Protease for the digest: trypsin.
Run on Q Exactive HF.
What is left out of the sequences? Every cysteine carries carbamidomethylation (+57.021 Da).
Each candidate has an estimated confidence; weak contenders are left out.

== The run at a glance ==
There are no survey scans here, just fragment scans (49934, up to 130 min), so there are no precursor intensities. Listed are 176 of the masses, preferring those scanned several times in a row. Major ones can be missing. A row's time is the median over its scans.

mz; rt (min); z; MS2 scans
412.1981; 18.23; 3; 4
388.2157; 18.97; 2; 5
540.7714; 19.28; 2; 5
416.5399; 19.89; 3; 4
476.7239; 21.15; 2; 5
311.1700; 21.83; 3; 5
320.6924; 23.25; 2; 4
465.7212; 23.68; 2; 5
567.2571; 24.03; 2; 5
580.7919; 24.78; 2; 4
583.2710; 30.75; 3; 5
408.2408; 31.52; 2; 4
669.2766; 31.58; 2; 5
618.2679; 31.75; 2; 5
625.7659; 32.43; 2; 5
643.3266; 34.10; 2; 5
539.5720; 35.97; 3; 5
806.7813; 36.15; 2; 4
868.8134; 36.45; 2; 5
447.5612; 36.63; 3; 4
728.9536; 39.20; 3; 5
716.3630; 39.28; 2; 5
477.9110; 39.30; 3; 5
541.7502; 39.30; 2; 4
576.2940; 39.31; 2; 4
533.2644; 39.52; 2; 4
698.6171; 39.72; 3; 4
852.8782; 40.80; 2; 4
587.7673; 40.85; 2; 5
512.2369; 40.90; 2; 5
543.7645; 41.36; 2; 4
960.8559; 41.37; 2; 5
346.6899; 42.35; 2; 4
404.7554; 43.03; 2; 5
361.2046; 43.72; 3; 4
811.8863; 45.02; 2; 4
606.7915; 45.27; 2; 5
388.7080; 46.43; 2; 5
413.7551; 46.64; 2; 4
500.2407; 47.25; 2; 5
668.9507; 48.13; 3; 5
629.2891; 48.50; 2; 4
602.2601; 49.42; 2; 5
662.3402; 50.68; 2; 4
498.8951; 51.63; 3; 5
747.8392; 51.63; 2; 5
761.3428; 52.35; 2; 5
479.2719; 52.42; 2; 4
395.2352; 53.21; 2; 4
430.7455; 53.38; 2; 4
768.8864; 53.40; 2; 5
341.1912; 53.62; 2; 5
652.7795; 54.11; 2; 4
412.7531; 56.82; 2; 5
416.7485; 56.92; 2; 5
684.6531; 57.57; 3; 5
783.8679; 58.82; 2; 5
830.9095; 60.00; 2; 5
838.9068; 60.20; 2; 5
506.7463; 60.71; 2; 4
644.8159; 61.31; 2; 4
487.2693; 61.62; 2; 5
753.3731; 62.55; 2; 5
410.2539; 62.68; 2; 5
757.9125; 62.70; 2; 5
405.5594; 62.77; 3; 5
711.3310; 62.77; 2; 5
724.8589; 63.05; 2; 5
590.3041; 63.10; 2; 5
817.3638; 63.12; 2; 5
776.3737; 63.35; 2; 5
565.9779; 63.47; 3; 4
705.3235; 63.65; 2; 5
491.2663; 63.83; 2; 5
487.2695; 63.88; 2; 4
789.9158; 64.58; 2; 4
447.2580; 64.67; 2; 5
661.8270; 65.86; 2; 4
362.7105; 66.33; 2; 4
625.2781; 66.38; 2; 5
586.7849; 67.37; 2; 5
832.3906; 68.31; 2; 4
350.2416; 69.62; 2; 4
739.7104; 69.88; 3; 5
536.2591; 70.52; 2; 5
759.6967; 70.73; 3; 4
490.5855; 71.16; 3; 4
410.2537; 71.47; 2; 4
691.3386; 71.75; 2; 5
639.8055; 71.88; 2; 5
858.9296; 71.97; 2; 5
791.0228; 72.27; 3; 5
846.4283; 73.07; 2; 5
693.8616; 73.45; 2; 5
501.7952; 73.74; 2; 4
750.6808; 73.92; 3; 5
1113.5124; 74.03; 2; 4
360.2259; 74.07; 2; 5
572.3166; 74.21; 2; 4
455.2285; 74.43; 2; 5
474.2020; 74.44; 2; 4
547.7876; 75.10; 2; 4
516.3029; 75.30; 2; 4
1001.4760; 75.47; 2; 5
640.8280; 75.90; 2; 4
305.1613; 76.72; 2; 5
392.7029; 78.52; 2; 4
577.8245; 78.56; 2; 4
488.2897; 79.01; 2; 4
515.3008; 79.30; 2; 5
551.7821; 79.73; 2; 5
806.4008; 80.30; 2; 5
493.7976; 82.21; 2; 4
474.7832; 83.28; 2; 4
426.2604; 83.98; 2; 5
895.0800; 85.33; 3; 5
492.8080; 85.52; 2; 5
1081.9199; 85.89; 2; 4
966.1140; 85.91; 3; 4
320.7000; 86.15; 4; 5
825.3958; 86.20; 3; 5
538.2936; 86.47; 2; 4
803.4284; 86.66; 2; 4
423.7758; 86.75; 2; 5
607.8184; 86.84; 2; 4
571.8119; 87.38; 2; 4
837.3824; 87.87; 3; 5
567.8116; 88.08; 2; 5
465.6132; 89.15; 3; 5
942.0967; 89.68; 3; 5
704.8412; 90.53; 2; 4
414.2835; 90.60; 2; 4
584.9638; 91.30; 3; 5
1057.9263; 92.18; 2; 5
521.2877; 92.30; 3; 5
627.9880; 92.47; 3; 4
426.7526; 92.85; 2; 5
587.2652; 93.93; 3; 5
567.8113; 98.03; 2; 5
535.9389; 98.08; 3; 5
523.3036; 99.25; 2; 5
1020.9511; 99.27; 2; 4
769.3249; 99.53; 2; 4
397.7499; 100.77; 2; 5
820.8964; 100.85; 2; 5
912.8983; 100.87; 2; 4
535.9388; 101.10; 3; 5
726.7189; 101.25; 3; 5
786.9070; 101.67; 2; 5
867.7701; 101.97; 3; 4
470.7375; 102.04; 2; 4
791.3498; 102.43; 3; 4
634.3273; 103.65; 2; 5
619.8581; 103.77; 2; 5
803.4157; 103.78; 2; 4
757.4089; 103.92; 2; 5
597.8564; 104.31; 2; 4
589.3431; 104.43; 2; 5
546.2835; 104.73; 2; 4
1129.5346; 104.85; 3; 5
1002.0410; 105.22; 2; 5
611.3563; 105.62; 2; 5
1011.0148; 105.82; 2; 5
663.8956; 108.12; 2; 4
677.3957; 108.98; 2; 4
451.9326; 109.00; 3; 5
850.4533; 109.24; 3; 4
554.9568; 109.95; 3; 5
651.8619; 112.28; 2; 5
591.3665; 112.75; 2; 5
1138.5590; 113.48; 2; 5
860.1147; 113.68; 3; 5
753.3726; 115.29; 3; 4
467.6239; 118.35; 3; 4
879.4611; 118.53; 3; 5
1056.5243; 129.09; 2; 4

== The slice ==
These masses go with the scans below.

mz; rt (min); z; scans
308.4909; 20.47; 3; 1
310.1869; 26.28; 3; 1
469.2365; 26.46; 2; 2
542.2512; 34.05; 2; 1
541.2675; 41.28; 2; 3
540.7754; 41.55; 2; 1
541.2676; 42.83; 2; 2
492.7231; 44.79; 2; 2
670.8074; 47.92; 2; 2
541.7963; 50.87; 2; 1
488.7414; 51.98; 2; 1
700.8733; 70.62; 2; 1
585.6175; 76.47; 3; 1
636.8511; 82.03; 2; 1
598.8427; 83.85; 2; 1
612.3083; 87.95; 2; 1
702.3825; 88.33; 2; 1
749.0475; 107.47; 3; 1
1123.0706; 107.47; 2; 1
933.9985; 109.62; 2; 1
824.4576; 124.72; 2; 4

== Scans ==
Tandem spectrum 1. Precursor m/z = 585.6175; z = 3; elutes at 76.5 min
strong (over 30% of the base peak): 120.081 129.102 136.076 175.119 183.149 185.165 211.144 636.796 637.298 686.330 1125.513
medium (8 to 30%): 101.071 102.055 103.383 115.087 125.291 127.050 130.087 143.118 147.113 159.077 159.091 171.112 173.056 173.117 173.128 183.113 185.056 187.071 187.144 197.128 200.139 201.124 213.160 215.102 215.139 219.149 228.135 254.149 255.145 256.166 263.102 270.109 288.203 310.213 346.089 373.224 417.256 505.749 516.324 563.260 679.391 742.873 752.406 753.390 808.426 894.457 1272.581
Candidates:
#1 GDPIVFDSDEYVNRK isolated at M+1 [99%]
Peak labels: y1 at 147.113, y3 at 417.256, y4 at 516.324, y5 at 679.391, y6 at 808.426, y8²⁺ at 505.749, y9 at 1125.513, y9²⁺ at 563.260, y10 at 1272.581, y10²⁺ at 636.796, y11²⁺ at 686.330, y12²⁺ at 742.873, b2 at 173.056, b3 at 270.109, y1-H2O at 129.102, y1-NH3 at 130.087, internal-PIV at 310.213, imm(E) at 102.055, imm(F) at 120.081, imm(Y) at 136.076, y10²⁺ isotope at 637.298

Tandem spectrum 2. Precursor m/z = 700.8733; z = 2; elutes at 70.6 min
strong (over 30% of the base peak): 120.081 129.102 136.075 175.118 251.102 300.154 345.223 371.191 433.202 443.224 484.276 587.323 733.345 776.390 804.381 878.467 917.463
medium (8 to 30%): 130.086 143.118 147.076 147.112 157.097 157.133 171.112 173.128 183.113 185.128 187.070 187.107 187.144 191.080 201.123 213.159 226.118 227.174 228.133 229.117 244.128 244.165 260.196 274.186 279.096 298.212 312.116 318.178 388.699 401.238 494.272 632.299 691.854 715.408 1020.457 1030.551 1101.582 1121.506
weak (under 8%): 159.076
Candidates:
#1 ADIAIIATAQN[Deamidated]GNK [90%]
#2 ADIAIIATAQNGN[Deamidated]K [5%]
Peak labels (top candidate): y1 at 147.112, y3 at 318.178, y4 at 433.202, y6 at 632.299, y7 at 733.345, y8 at 804.381, y9 at 917.463, y10 at 1030.551, y11 at 1101.582, b2 at 187.070, b3 at 300.154, b4 at 371.191, b5 at 484.276, y1-H2O at 129.102, y1-NH3 at 130.086, y2-NH3 at 244.128, a2 at 159.076, internal-IAI at 298.212

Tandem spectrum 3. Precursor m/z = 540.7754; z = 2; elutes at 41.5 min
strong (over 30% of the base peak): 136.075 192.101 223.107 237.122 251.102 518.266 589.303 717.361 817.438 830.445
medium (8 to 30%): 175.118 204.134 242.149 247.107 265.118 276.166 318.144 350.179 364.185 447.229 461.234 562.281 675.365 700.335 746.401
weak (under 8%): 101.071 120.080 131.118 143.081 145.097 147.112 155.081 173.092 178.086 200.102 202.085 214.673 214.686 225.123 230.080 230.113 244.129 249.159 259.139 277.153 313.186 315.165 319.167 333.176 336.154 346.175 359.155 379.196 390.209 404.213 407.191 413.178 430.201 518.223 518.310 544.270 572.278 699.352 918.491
Candidates:
#1 SYLQAAGNTR [99%]
Peak labels: y1 at 175.118, y2 at 276.166, y3 at 390.209, y4 at 447.229, y5 at 518.266, y6 at 589.303, y7 at 717.361, y8 at 830.445, b2 at 251.102, b3 at 364.185, y2-NH3 at 259.139, y4-NH3 at 430.201, y6-NH3 at 572.278, y7-H2O at 699.352, y7-NH3 at 700.335, y7-H2O²⁺ at 350.179, b3-H2O at 346.175, a2 at 223.107, internal-AA at 143.081, internal-QA at 200.102, internal-LQ at 242.149, internal-YL-CO at 249.159, internal-YL at 277.153, internal-LQA at 313.186, imm(Q) at 101.071, imm(Y) at 136.075

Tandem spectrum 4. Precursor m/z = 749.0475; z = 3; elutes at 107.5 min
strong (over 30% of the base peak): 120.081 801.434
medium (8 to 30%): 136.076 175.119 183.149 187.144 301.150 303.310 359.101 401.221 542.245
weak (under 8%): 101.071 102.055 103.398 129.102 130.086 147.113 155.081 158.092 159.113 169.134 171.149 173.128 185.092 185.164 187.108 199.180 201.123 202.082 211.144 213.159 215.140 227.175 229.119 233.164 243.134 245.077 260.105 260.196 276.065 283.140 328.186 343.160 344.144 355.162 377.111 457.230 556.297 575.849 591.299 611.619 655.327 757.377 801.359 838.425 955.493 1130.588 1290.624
Candidates:
#1 NSVIDEVVVCDTIPLSDEIK [90%]
Peak labels: y1 at 147.113, y2 at 260.196, y5 at 591.299, y7 at 801.434, y7²⁺ at 401.221, y10 at 1130.588, y11 at 1290.624, b2 at 202.082, b3 at 301.150, b7 at 757.377, y1-H2O at 129.102, y1-NH3 at 130.086, b3-H2O at 283.140, b8-H2O at 838.425, internal-VID at 328.186, internal-DEV at 344.144, internal-CDT-H2O at 359.101, internal-CDT at 377.111, internal-VIDE at 457.230, internal-PLSDE at 542.245, internal-PLSDEI at 655.327, imm(E) at 102.055

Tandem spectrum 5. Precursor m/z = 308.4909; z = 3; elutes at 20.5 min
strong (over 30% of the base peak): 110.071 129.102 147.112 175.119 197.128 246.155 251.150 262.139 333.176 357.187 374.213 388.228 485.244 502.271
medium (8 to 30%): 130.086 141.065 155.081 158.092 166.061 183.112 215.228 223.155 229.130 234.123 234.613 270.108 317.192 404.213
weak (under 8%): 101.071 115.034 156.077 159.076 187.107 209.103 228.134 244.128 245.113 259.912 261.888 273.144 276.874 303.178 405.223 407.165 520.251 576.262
Candidates:
#1 IHPGDAADK [99%]
Peak labels: y1 at 147.112, y2 at 262.139, y3 at 333.176, y4 at 404.213, y6 at 576.262, b2 at 251.150, b4 at 405.223, b5 at 520.251, y1-H2O at 129.102, y1-NH3 at 130.086, y2-H2O at 244.128, y2-NH3 at 245.113, a2 at 223.155, internal-PGD at 270.108, internal-HPGD at 407.165, imm(H) at 110.071

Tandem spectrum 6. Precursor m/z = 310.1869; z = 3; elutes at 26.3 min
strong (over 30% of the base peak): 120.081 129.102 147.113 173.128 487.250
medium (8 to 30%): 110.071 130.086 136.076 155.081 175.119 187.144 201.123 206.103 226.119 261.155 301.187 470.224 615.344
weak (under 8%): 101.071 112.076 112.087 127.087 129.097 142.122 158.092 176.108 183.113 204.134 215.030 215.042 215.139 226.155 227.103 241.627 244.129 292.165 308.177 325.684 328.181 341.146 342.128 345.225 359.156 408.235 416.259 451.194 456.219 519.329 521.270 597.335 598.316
Candidates:
#1 ITVKPENK [99%]
Peak labels: y1 at 147.113, y2 at 261.155, y4 at 487.250, y4²⁺ at 244.129, y5 at 615.344, y5²⁺ at 308.177, y7²⁺ at 408.235, b2 at 215.139, y1-H2O at 129.102, y1-NH3 at 130.086, y4-NH3 at 470.224, y5-H2O at 597.335, y5-NH3 at 598.316, a2 at 187.144, internal-PEN at 341.146

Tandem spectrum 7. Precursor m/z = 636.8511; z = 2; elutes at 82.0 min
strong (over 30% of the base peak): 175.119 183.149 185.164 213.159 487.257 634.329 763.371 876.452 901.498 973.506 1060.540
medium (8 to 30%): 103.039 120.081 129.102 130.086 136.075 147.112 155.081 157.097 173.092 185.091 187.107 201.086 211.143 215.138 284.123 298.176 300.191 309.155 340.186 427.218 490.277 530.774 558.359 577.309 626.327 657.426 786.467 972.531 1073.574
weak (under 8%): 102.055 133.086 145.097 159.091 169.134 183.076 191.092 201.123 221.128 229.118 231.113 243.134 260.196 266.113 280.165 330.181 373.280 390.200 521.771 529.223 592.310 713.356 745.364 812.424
Candidates:
#1 IVSPIEGSPAFR [99%]
Peak labels: y1 at 175.119, y4 at 490.277, y5 at 577.309, y6 at 634.329, y7 at 763.371, y8 at 876.452, y9 at 973.506, y9²⁺ at 487.257, y10 at 1060.540, y10²⁺ at 530.774, b2 at 213.159, b3 at 300.191, y6-NH3²⁺ at 309.155, y7-H2O at 745.364, y10-H2O²⁺ at 521.771, a2 at 185.164, internal-SP-CO at 157.097, internal-PI-CO at 183.149, internal-SP at 185.091, internal-VS at 187.107, internal-PI at 211.143, internal-IE-CO at 215.138, internal-IE at 243.134, internal-SPI-H2O at 280.165, internal-SPI at 298.176, internal-PIE at 340.186, internal-SPIE at 427.218, imm(E) at 102.055, imm(F) at 120.081

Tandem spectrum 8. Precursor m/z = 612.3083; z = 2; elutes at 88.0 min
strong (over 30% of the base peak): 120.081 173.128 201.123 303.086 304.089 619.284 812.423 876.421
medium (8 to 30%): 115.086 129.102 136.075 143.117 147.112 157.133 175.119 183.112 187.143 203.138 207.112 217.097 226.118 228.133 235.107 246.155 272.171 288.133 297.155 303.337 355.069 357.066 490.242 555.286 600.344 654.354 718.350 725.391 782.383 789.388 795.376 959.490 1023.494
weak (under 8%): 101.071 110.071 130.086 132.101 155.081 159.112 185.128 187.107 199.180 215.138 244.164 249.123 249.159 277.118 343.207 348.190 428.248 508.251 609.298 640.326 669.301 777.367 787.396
Candidates:
#1 SLFSAVEM[Oxidation]APR [99%]
Peak labels: y1 at 175.119, y2 at 272.171, y3 at 343.207, y4 at 490.242, y5 at 619.284, y6 at 718.350, y7 at 789.388, y8 at 876.421, y9 at 1023.494, b2 at 201.123, b3 at 348.190, y5-CH4SO at 555.286, y6-CH4SO at 654.354, y7-CH4SO at 725.391, y8-CH4SO at 812.423, y9-CH4SO at 959.490, b2-H2O at 183.112, a2 at 173.128, internal-FS-CO at 207.112, internal-FS-H2O at 217.097, internal-FS at 235.107, imm(F) at 120.081

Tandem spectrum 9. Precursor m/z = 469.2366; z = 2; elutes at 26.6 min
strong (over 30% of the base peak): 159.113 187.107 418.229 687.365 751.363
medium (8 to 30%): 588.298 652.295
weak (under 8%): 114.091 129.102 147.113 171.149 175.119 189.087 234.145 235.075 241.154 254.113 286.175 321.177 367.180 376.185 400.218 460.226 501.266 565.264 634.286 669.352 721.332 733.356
Candidates:
#1 SVVSM[Oxidation]PSSK [99%]
Peak labels: y1 at 147.113, y2 at 234.145, y3 at 321.177, y4 at 418.229, y5 at 565.264, y6 at 652.295, y7 at 751.363, y7²⁺ at 376.185, b2 at 187.107, b3 at 286.175, y1-H2O at 129.102, y4-H2O at 400.218, y5-CH4SO at 501.266, y6-CH4SO at 588.298, y6-H2O at 634.286, y7-CH4SO at 687.365, y7-H2O at 733.356, y7-H2O²⁺ at 367.180, a2 at 159.113, parent-H2O²⁺ at 460.226, internal-SM[Oxidation] at 235.075

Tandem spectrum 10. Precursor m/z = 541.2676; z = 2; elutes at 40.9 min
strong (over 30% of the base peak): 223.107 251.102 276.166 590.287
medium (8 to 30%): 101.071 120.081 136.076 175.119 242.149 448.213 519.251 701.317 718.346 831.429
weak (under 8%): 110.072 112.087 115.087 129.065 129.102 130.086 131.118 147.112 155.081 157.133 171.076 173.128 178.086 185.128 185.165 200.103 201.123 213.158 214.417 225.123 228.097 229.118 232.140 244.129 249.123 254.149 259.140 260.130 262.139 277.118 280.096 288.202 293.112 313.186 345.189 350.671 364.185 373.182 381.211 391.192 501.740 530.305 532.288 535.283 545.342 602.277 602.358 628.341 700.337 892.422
Compared with scan 3, this peptide measures about 0.98 Da heavier. Recurring here: that scan's b2, b3, y1 and y2. Moved by the same mass: that scan's y3 to 391.192, y4 to 448.213, y5 to 519.251, y6 to 590.287, y7 to 718.346.
Candidates:
#1 SYLQAAGN[Deamidated]TR [99%]
Peak labels: y1 at 175.119, y2 at 276.166, y3 at 391.192, y4 at 448.213, y5 at 519.251, y5²⁺ at 260.130, y6 at 590.287, y7 at 718.346, y8 at 831.429, b2 at 251.102, b3 at 364.185, y2-NH3 at 259.140, y3-H2O at 373.182, y7-H2O at 700.337, y7-NH3 at 701.317, y7-H2O²⁺ at 350.671, a2 at 223.107, internal-AG at 129.065, internal-QA at 200.103, internal-LQ at 242.149, internal-LQA at 313.186, imm(Q) at 101.071, imm(R-NH3) at 112.087, imm(Y) at 136.076

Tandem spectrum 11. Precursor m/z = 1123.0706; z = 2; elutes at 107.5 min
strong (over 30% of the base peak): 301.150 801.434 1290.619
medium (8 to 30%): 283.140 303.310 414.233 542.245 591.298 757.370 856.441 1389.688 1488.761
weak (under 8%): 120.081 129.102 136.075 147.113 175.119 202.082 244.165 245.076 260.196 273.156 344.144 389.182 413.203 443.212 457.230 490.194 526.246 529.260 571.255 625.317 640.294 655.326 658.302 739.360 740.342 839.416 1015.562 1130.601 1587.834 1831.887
Same neutral mass as scan 4, in a different charge state and at about the same time. The peaks in common include scan 4's b3, b7, y1, y2, y5, y7, y10 and y11.
Candidates:
#1 NSVIDEVVVCDTIPLSDEIK [99%]
Peak labels: y1 at 147.113, y2 at 260.196, y5 at 591.298, y7 at 801.434, y9 at 1015.562, y10 at 1130.601, y11 at 1290.619, y12 at 1389.688, y13 at 1488.761, y14 at 1587.834, y16 at 1831.887, b2 at 202.082, b3 at 301.150, b4 at 414.233, b5 at 529.260, b6 at 658.302, b7 at 757.370, b8 at 856.441, y1-H2O at 129.102, b3-H2O at 283.140, b6-H2O at 640.294, b7-H2O at 739.360, b7-NH3 at 740.342, b8-NH3 at 839.416, a3 at 273.156, internal-DE at 245.076, internal-DEV at 344.144, internal-PLSD at 413.203, internal-DEVV at 443.212, internal-VIDE at 457.230, internal-CDTI at 490.194, internal-PLSDE at 542.245, internal-PLSDEI at 655.326

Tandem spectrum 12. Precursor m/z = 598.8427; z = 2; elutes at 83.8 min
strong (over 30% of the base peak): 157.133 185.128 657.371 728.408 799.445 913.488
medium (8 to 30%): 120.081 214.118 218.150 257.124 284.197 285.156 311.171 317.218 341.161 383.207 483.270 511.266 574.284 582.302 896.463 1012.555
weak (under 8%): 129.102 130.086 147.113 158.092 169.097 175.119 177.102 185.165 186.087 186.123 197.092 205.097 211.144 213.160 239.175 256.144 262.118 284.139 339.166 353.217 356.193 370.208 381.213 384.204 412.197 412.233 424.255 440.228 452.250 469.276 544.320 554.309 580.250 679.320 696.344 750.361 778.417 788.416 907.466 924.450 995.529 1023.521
Candidates:
#1 ALVNAAGPWVAK [99%]
Peak labels: y1 at 147.113, y2 at 218.150, y3 at 317.218, y6 at 657.371, y7 at 728.408, y8 at 799.445, y9 at 913.488, y10 at 1012.555, b2 at 185.128, b3 at 284.197, b5 at 469.276, y1-H2O at 129.102, y1-NH3 at 130.086, y7-NH3²⁺ at 356.193, y9-NH3 at 896.463, y10-NH3 at 995.529, b4-NH3 at 381.213, b5-NH3 at 452.250, a2 at 157.133, internal-NA-CO at 158.092, internal-LV-CO at 185.165, internal-NA at 186.087, internal-VN-CO at 186.123, internal-LV at 213.160, internal-VN at 214.118, internal-PW-CO at 256.144, internal-NAA at 257.124, internal-PW at 284.139, internal-VNA at 285.156, internal-GPW at 341.161, internal-PWV at 383.207, internal-AGPW at 412.197, internal-GPWV at 440.228

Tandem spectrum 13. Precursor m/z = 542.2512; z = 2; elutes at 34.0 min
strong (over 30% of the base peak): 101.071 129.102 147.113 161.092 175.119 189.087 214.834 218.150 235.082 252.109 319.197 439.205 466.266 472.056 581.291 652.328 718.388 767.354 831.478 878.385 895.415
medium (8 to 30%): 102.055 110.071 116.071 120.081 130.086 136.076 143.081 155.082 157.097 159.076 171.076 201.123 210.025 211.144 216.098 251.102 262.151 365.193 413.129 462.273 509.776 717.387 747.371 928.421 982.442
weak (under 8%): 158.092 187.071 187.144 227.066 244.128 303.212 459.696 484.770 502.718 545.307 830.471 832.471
Candidates:
#1 TSQDADFTAK [99%]
Peak labels: y1 at 147.113, y2 at 218.150, y3 at 319.197, y4 at 466.266, y5 at 581.291, y6 at 652.328, y7 at 767.354, y8 at 895.415, y9 at 982.442, b2 at 189.087, y1-H2O at 129.102, y1-NH3 at 130.086, y2-NH3 at 201.123, y8-NH3 at 878.385, y8-H2O²⁺ at 439.205, b2-H2O at 171.076, a2 at 161.092, internal-DA-CO at 159.076, internal-DA at 187.071, internal-SQ at 216.098, imm(Q) at 101.071, imm(F) at 120.081

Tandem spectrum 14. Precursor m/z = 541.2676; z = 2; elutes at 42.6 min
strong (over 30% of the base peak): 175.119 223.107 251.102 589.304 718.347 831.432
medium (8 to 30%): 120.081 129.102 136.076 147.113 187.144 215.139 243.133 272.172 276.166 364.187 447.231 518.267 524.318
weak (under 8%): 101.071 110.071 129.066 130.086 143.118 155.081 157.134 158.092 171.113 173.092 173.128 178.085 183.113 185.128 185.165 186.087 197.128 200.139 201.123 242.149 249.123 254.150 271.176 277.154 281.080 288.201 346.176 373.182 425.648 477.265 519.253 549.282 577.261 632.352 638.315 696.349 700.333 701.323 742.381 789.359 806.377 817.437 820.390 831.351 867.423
The same precursor as scan 10, but 2 min later. A modification may sit on another residue here, which would move the fragments between the two sites. The peaks in common include that scan's b2, b3, y1, y2, y7 and y8.
Candidates:
#1 SYLQ[Deamidated]AAGNTR [99%]
Peak labels: y1 at 175.119, y2 at 276.166, y4 at 447.231, y5 at 518.267, y6 at 589.304, y7 at 718.347, y8 at 831.432, b2 at 251.102, b3 at 364.187, y1-NH3 at 158.092, y3-NH3 at 373.182, y7-H2O at 700.333, y7-NH3 at 701.323, b3-H2O at 346.176, a2 at 223.107, internal-AG-CO at 101.071, internal-AG at 129.066, internal-LQ[Deamidated]-CO at 215.139, internal-LQ[Deamidated] at 243.133, internal-YL at 277.154, imm(Y) at 136.076

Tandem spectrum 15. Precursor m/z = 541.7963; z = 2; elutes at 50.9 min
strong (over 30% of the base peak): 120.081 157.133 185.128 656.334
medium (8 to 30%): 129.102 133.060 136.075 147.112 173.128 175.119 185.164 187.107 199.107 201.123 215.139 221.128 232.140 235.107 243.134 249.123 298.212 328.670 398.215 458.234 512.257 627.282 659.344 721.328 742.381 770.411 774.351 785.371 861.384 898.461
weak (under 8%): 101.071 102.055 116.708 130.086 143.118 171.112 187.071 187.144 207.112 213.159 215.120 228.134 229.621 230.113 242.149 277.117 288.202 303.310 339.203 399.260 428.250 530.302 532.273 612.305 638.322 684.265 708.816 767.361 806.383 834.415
Candidates:
#1 AILEPTPEGR [99%]
Peak labels: y1 at 175.119, y2 at 232.140, y4 at 458.234, y6 at 656.334, y6²⁺ at 328.670, y7 at 785.371, y8 at 898.461, b2 at 185.128, b3 at 298.212, y6-H2O at 638.322, y7-H2O at 767.361, a2 at 157.133, imm(E) at 102.055

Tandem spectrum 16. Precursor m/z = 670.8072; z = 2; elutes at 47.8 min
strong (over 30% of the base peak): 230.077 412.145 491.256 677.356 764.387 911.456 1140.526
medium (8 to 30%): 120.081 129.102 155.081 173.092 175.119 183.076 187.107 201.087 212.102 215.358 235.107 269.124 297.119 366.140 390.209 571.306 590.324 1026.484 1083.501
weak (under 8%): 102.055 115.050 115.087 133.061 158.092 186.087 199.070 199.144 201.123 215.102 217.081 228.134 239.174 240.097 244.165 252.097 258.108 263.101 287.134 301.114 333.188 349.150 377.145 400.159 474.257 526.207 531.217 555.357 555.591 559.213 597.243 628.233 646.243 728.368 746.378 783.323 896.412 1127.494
Candidates:
#1 EAGGDFSSVTGGTR [99%]
Peak labels: y1 at 175.119, y3 at 333.188, y4 at 390.209, y5 at 491.256, y6 at 590.324, y7 at 677.356, y8 at 764.387, y9 at 911.456, y10 at 1026.484, y11 at 1083.501, y12 at 1140.526, b2 at 201.087, b3 at 258.108, y1-NH3 at 158.092, y8-H2O at 746.378, b2-H2O at 183.076, b3-H2O at 240.097, b4-H2O at 297.119, b5-H2O at 412.145, b6-H2O at 559.213, b7-H2O at 646.243, a1 at 102.055, a2 at 173.092, internal-GG at 115.050, internal-AGG at 186.087, internal-SV at 187.107, internal-VT at 201.123, internal-GGD at 230.077, internal-FS at 235.107, internal-DF at 263.101, internal-AGGD at 301.114, internal-GGDF at 377.145, imm(F) at 120.081

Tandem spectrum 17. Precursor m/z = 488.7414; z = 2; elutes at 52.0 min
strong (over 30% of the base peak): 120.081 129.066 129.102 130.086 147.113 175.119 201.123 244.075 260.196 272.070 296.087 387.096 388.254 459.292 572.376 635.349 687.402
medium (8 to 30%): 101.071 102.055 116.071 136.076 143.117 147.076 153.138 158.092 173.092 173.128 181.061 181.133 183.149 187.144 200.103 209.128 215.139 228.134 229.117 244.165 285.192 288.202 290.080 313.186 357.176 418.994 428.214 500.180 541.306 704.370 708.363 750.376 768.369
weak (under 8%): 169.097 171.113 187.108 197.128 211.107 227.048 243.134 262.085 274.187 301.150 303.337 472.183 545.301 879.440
Candidates:
#1 ECDLAGAIK [99%]
Peak labels: y1 at 147.113, y2 at 260.196, y4 at 388.254, y5 at 459.292, y6 at 572.376, y7 at 687.402, b2 at 290.080, y1-H2O at 129.102, y1-NH3 at 130.086, b2-H2O at 272.070, b3-H2O at 387.096, b4-H2O at 500.180, a1 at 102.055, a2 at 262.085, internal-AGA at 200.103, internal-LAGA at 313.186, internal-DLAG at 357.176

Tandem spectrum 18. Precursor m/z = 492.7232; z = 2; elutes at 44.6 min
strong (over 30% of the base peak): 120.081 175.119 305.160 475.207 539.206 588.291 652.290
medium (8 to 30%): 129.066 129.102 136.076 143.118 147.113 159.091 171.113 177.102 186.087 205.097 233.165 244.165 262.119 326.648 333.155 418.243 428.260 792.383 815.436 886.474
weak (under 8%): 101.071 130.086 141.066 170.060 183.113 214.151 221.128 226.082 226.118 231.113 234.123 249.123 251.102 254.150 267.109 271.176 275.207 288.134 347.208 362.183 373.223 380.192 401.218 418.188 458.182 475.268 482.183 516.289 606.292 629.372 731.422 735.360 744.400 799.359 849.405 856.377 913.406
Candidates:
#1 AGGFMAGMSR [70%]
Peak labels: y1 at 175.119, y6 at 652.290, y6²⁺ at 326.648, y7 at 799.359, y8 at 856.377, y9 at 913.406, b2 at 129.066, b3 at 186.087, b4 at 333.155, a2 at 101.071, a4 at 305.160, internal-GGF at 262.119, imm(F) at 120.081

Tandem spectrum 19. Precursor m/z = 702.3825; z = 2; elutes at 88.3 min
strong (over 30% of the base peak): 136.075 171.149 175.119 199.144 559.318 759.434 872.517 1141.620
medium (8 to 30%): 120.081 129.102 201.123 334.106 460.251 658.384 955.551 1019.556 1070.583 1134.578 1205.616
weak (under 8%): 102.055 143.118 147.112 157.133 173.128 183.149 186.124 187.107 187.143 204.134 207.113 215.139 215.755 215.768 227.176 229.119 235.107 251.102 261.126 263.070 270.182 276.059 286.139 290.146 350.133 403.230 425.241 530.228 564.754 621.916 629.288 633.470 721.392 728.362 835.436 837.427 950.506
Candidates:
#1 VVADM[Oxidation]LTVVGIDR [99%]
Peak labels: y1 at 175.119, y2 at 290.146, y3 at 403.230, y4 at 460.251, y5 at 559.318, y6 at 658.384, y7 at 759.434, y8 at 872.517, y9 at 1019.556, y10 at 1134.578, y11 at 1205.616, b2 at 199.144, b3 at 270.182, y9-CH4SO at 955.551, y10-CH4SO at 1070.583, y11-CH4SO at 1141.620, b7-H2O at 728.362, a2 at 171.149, internal-TV-CO at 173.128, internal-LT-CO at 187.143, internal-TV at 201.123, internal-LT at 215.139, internal-ID at 229.119, internal-M[Oxidation]L at 261.126, internal-DM[Oxidation] at 263.070, internal-VAD at 286.139, internal-ADM[Oxidation] at 334.106

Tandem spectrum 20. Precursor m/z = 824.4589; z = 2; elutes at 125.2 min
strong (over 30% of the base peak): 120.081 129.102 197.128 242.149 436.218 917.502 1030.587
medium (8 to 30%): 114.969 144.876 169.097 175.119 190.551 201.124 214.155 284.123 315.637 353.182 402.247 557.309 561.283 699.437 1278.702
Candidates: not identified

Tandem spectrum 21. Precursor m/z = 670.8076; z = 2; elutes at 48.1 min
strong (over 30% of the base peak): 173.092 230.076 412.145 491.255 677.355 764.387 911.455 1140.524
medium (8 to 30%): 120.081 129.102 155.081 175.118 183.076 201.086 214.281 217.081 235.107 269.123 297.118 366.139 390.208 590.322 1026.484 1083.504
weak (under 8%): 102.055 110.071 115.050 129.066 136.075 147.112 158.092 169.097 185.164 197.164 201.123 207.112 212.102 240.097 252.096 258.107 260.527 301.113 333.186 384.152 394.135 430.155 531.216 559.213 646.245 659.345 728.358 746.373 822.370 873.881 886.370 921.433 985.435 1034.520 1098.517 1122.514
Same precursor as scan 16 and at about the same time. Shared peaks include scan 16's y5, y6, y7, y8, y9, y10, y11 and y12.
Candidates:
#1 EAGGDFSSVTGGTR [99%]
Peak labels: y1 at 175.118, y3 at 333.186, y4 at 390.208, y5 at 491.255, y6 at 590.322, y7 at 677.355, y8 at 764.387, y9 at 911.455, y10 at 1026.484, y11 at 1083.504, y12 at 1140.524, b2 at 201.086, b3 at 258.107, b5 at 430.155, y1-NH3 at 158.092, y7-H2O at 659.345, y8-H2O at 746.373, y12-H2O at 1122.514, b2-H2O at 183.076, b3-H2O at 240.097, b4-H2O at 297.118, b5-H2O at 412.145, b6-H2O at 559.213, b7-H2O at 646.245, a1 at 102.055, a2 at 173.092, internal-GG at 115.050, internal-AG at 129.066, internal-VT at 201.123, internal-FS-CO at 207.112, internal-GGD at 230.076, internal-FS at 235.107, internal-AGGD at 301.113, imm(F) at 120.081

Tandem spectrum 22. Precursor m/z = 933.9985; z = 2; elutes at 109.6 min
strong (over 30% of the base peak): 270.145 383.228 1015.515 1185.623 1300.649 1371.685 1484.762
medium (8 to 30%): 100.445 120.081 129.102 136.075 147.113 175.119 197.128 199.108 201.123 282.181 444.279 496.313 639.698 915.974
Candidates:
#1 TPALLADGLANDVAEQLR [90%]
Peak labels: y1 at 175.119, y9 at 1015.515, y11 at 1185.623, y12 at 1300.649, y13 at 1371.685, y14 at 1484.762, b2 at 199.108, b3 at 270.145, b4 at 383.228, b5 at 496.313, internal-PAL at 282.181

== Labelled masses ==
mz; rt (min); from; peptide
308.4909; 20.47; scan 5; IHPGDAADK
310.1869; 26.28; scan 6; ITVKPENK
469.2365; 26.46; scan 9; SVVSM[Oxidation]PSSK
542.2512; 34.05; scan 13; TSQDADFTAK
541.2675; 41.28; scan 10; SYLQAAGN[Deamidated]TR
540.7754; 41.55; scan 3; SYLQAAGNTR
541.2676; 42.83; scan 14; SYLQ[Deamidated]AAGNTR
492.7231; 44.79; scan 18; AGGFMAGMSR (uncertain)
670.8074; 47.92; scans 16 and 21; EAGGDFSSVTGGTR
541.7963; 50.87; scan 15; AILEPTPEGR
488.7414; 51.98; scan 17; ECDLAGAIK
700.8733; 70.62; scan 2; ADIAIIATAQN[Deamidated]GNK (site uncertain)
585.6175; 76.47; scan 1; GDPIVFDSDEYVNRK isolated at M+1
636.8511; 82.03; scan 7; IVSPIEGSPAFR
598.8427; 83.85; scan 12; ALVNAAGPWVAK
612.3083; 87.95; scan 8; SLFSAVEM[Oxidation]APR
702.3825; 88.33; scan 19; VVADM[Oxidation]LTVVGIDR
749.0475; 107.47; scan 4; NSVIDEVVVCDTIPLSDEIK
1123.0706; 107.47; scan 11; NSVIDEVVVCDTIPLSDEIK
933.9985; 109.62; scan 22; TPALLADGLANDVAEQLR
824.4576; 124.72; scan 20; unassigned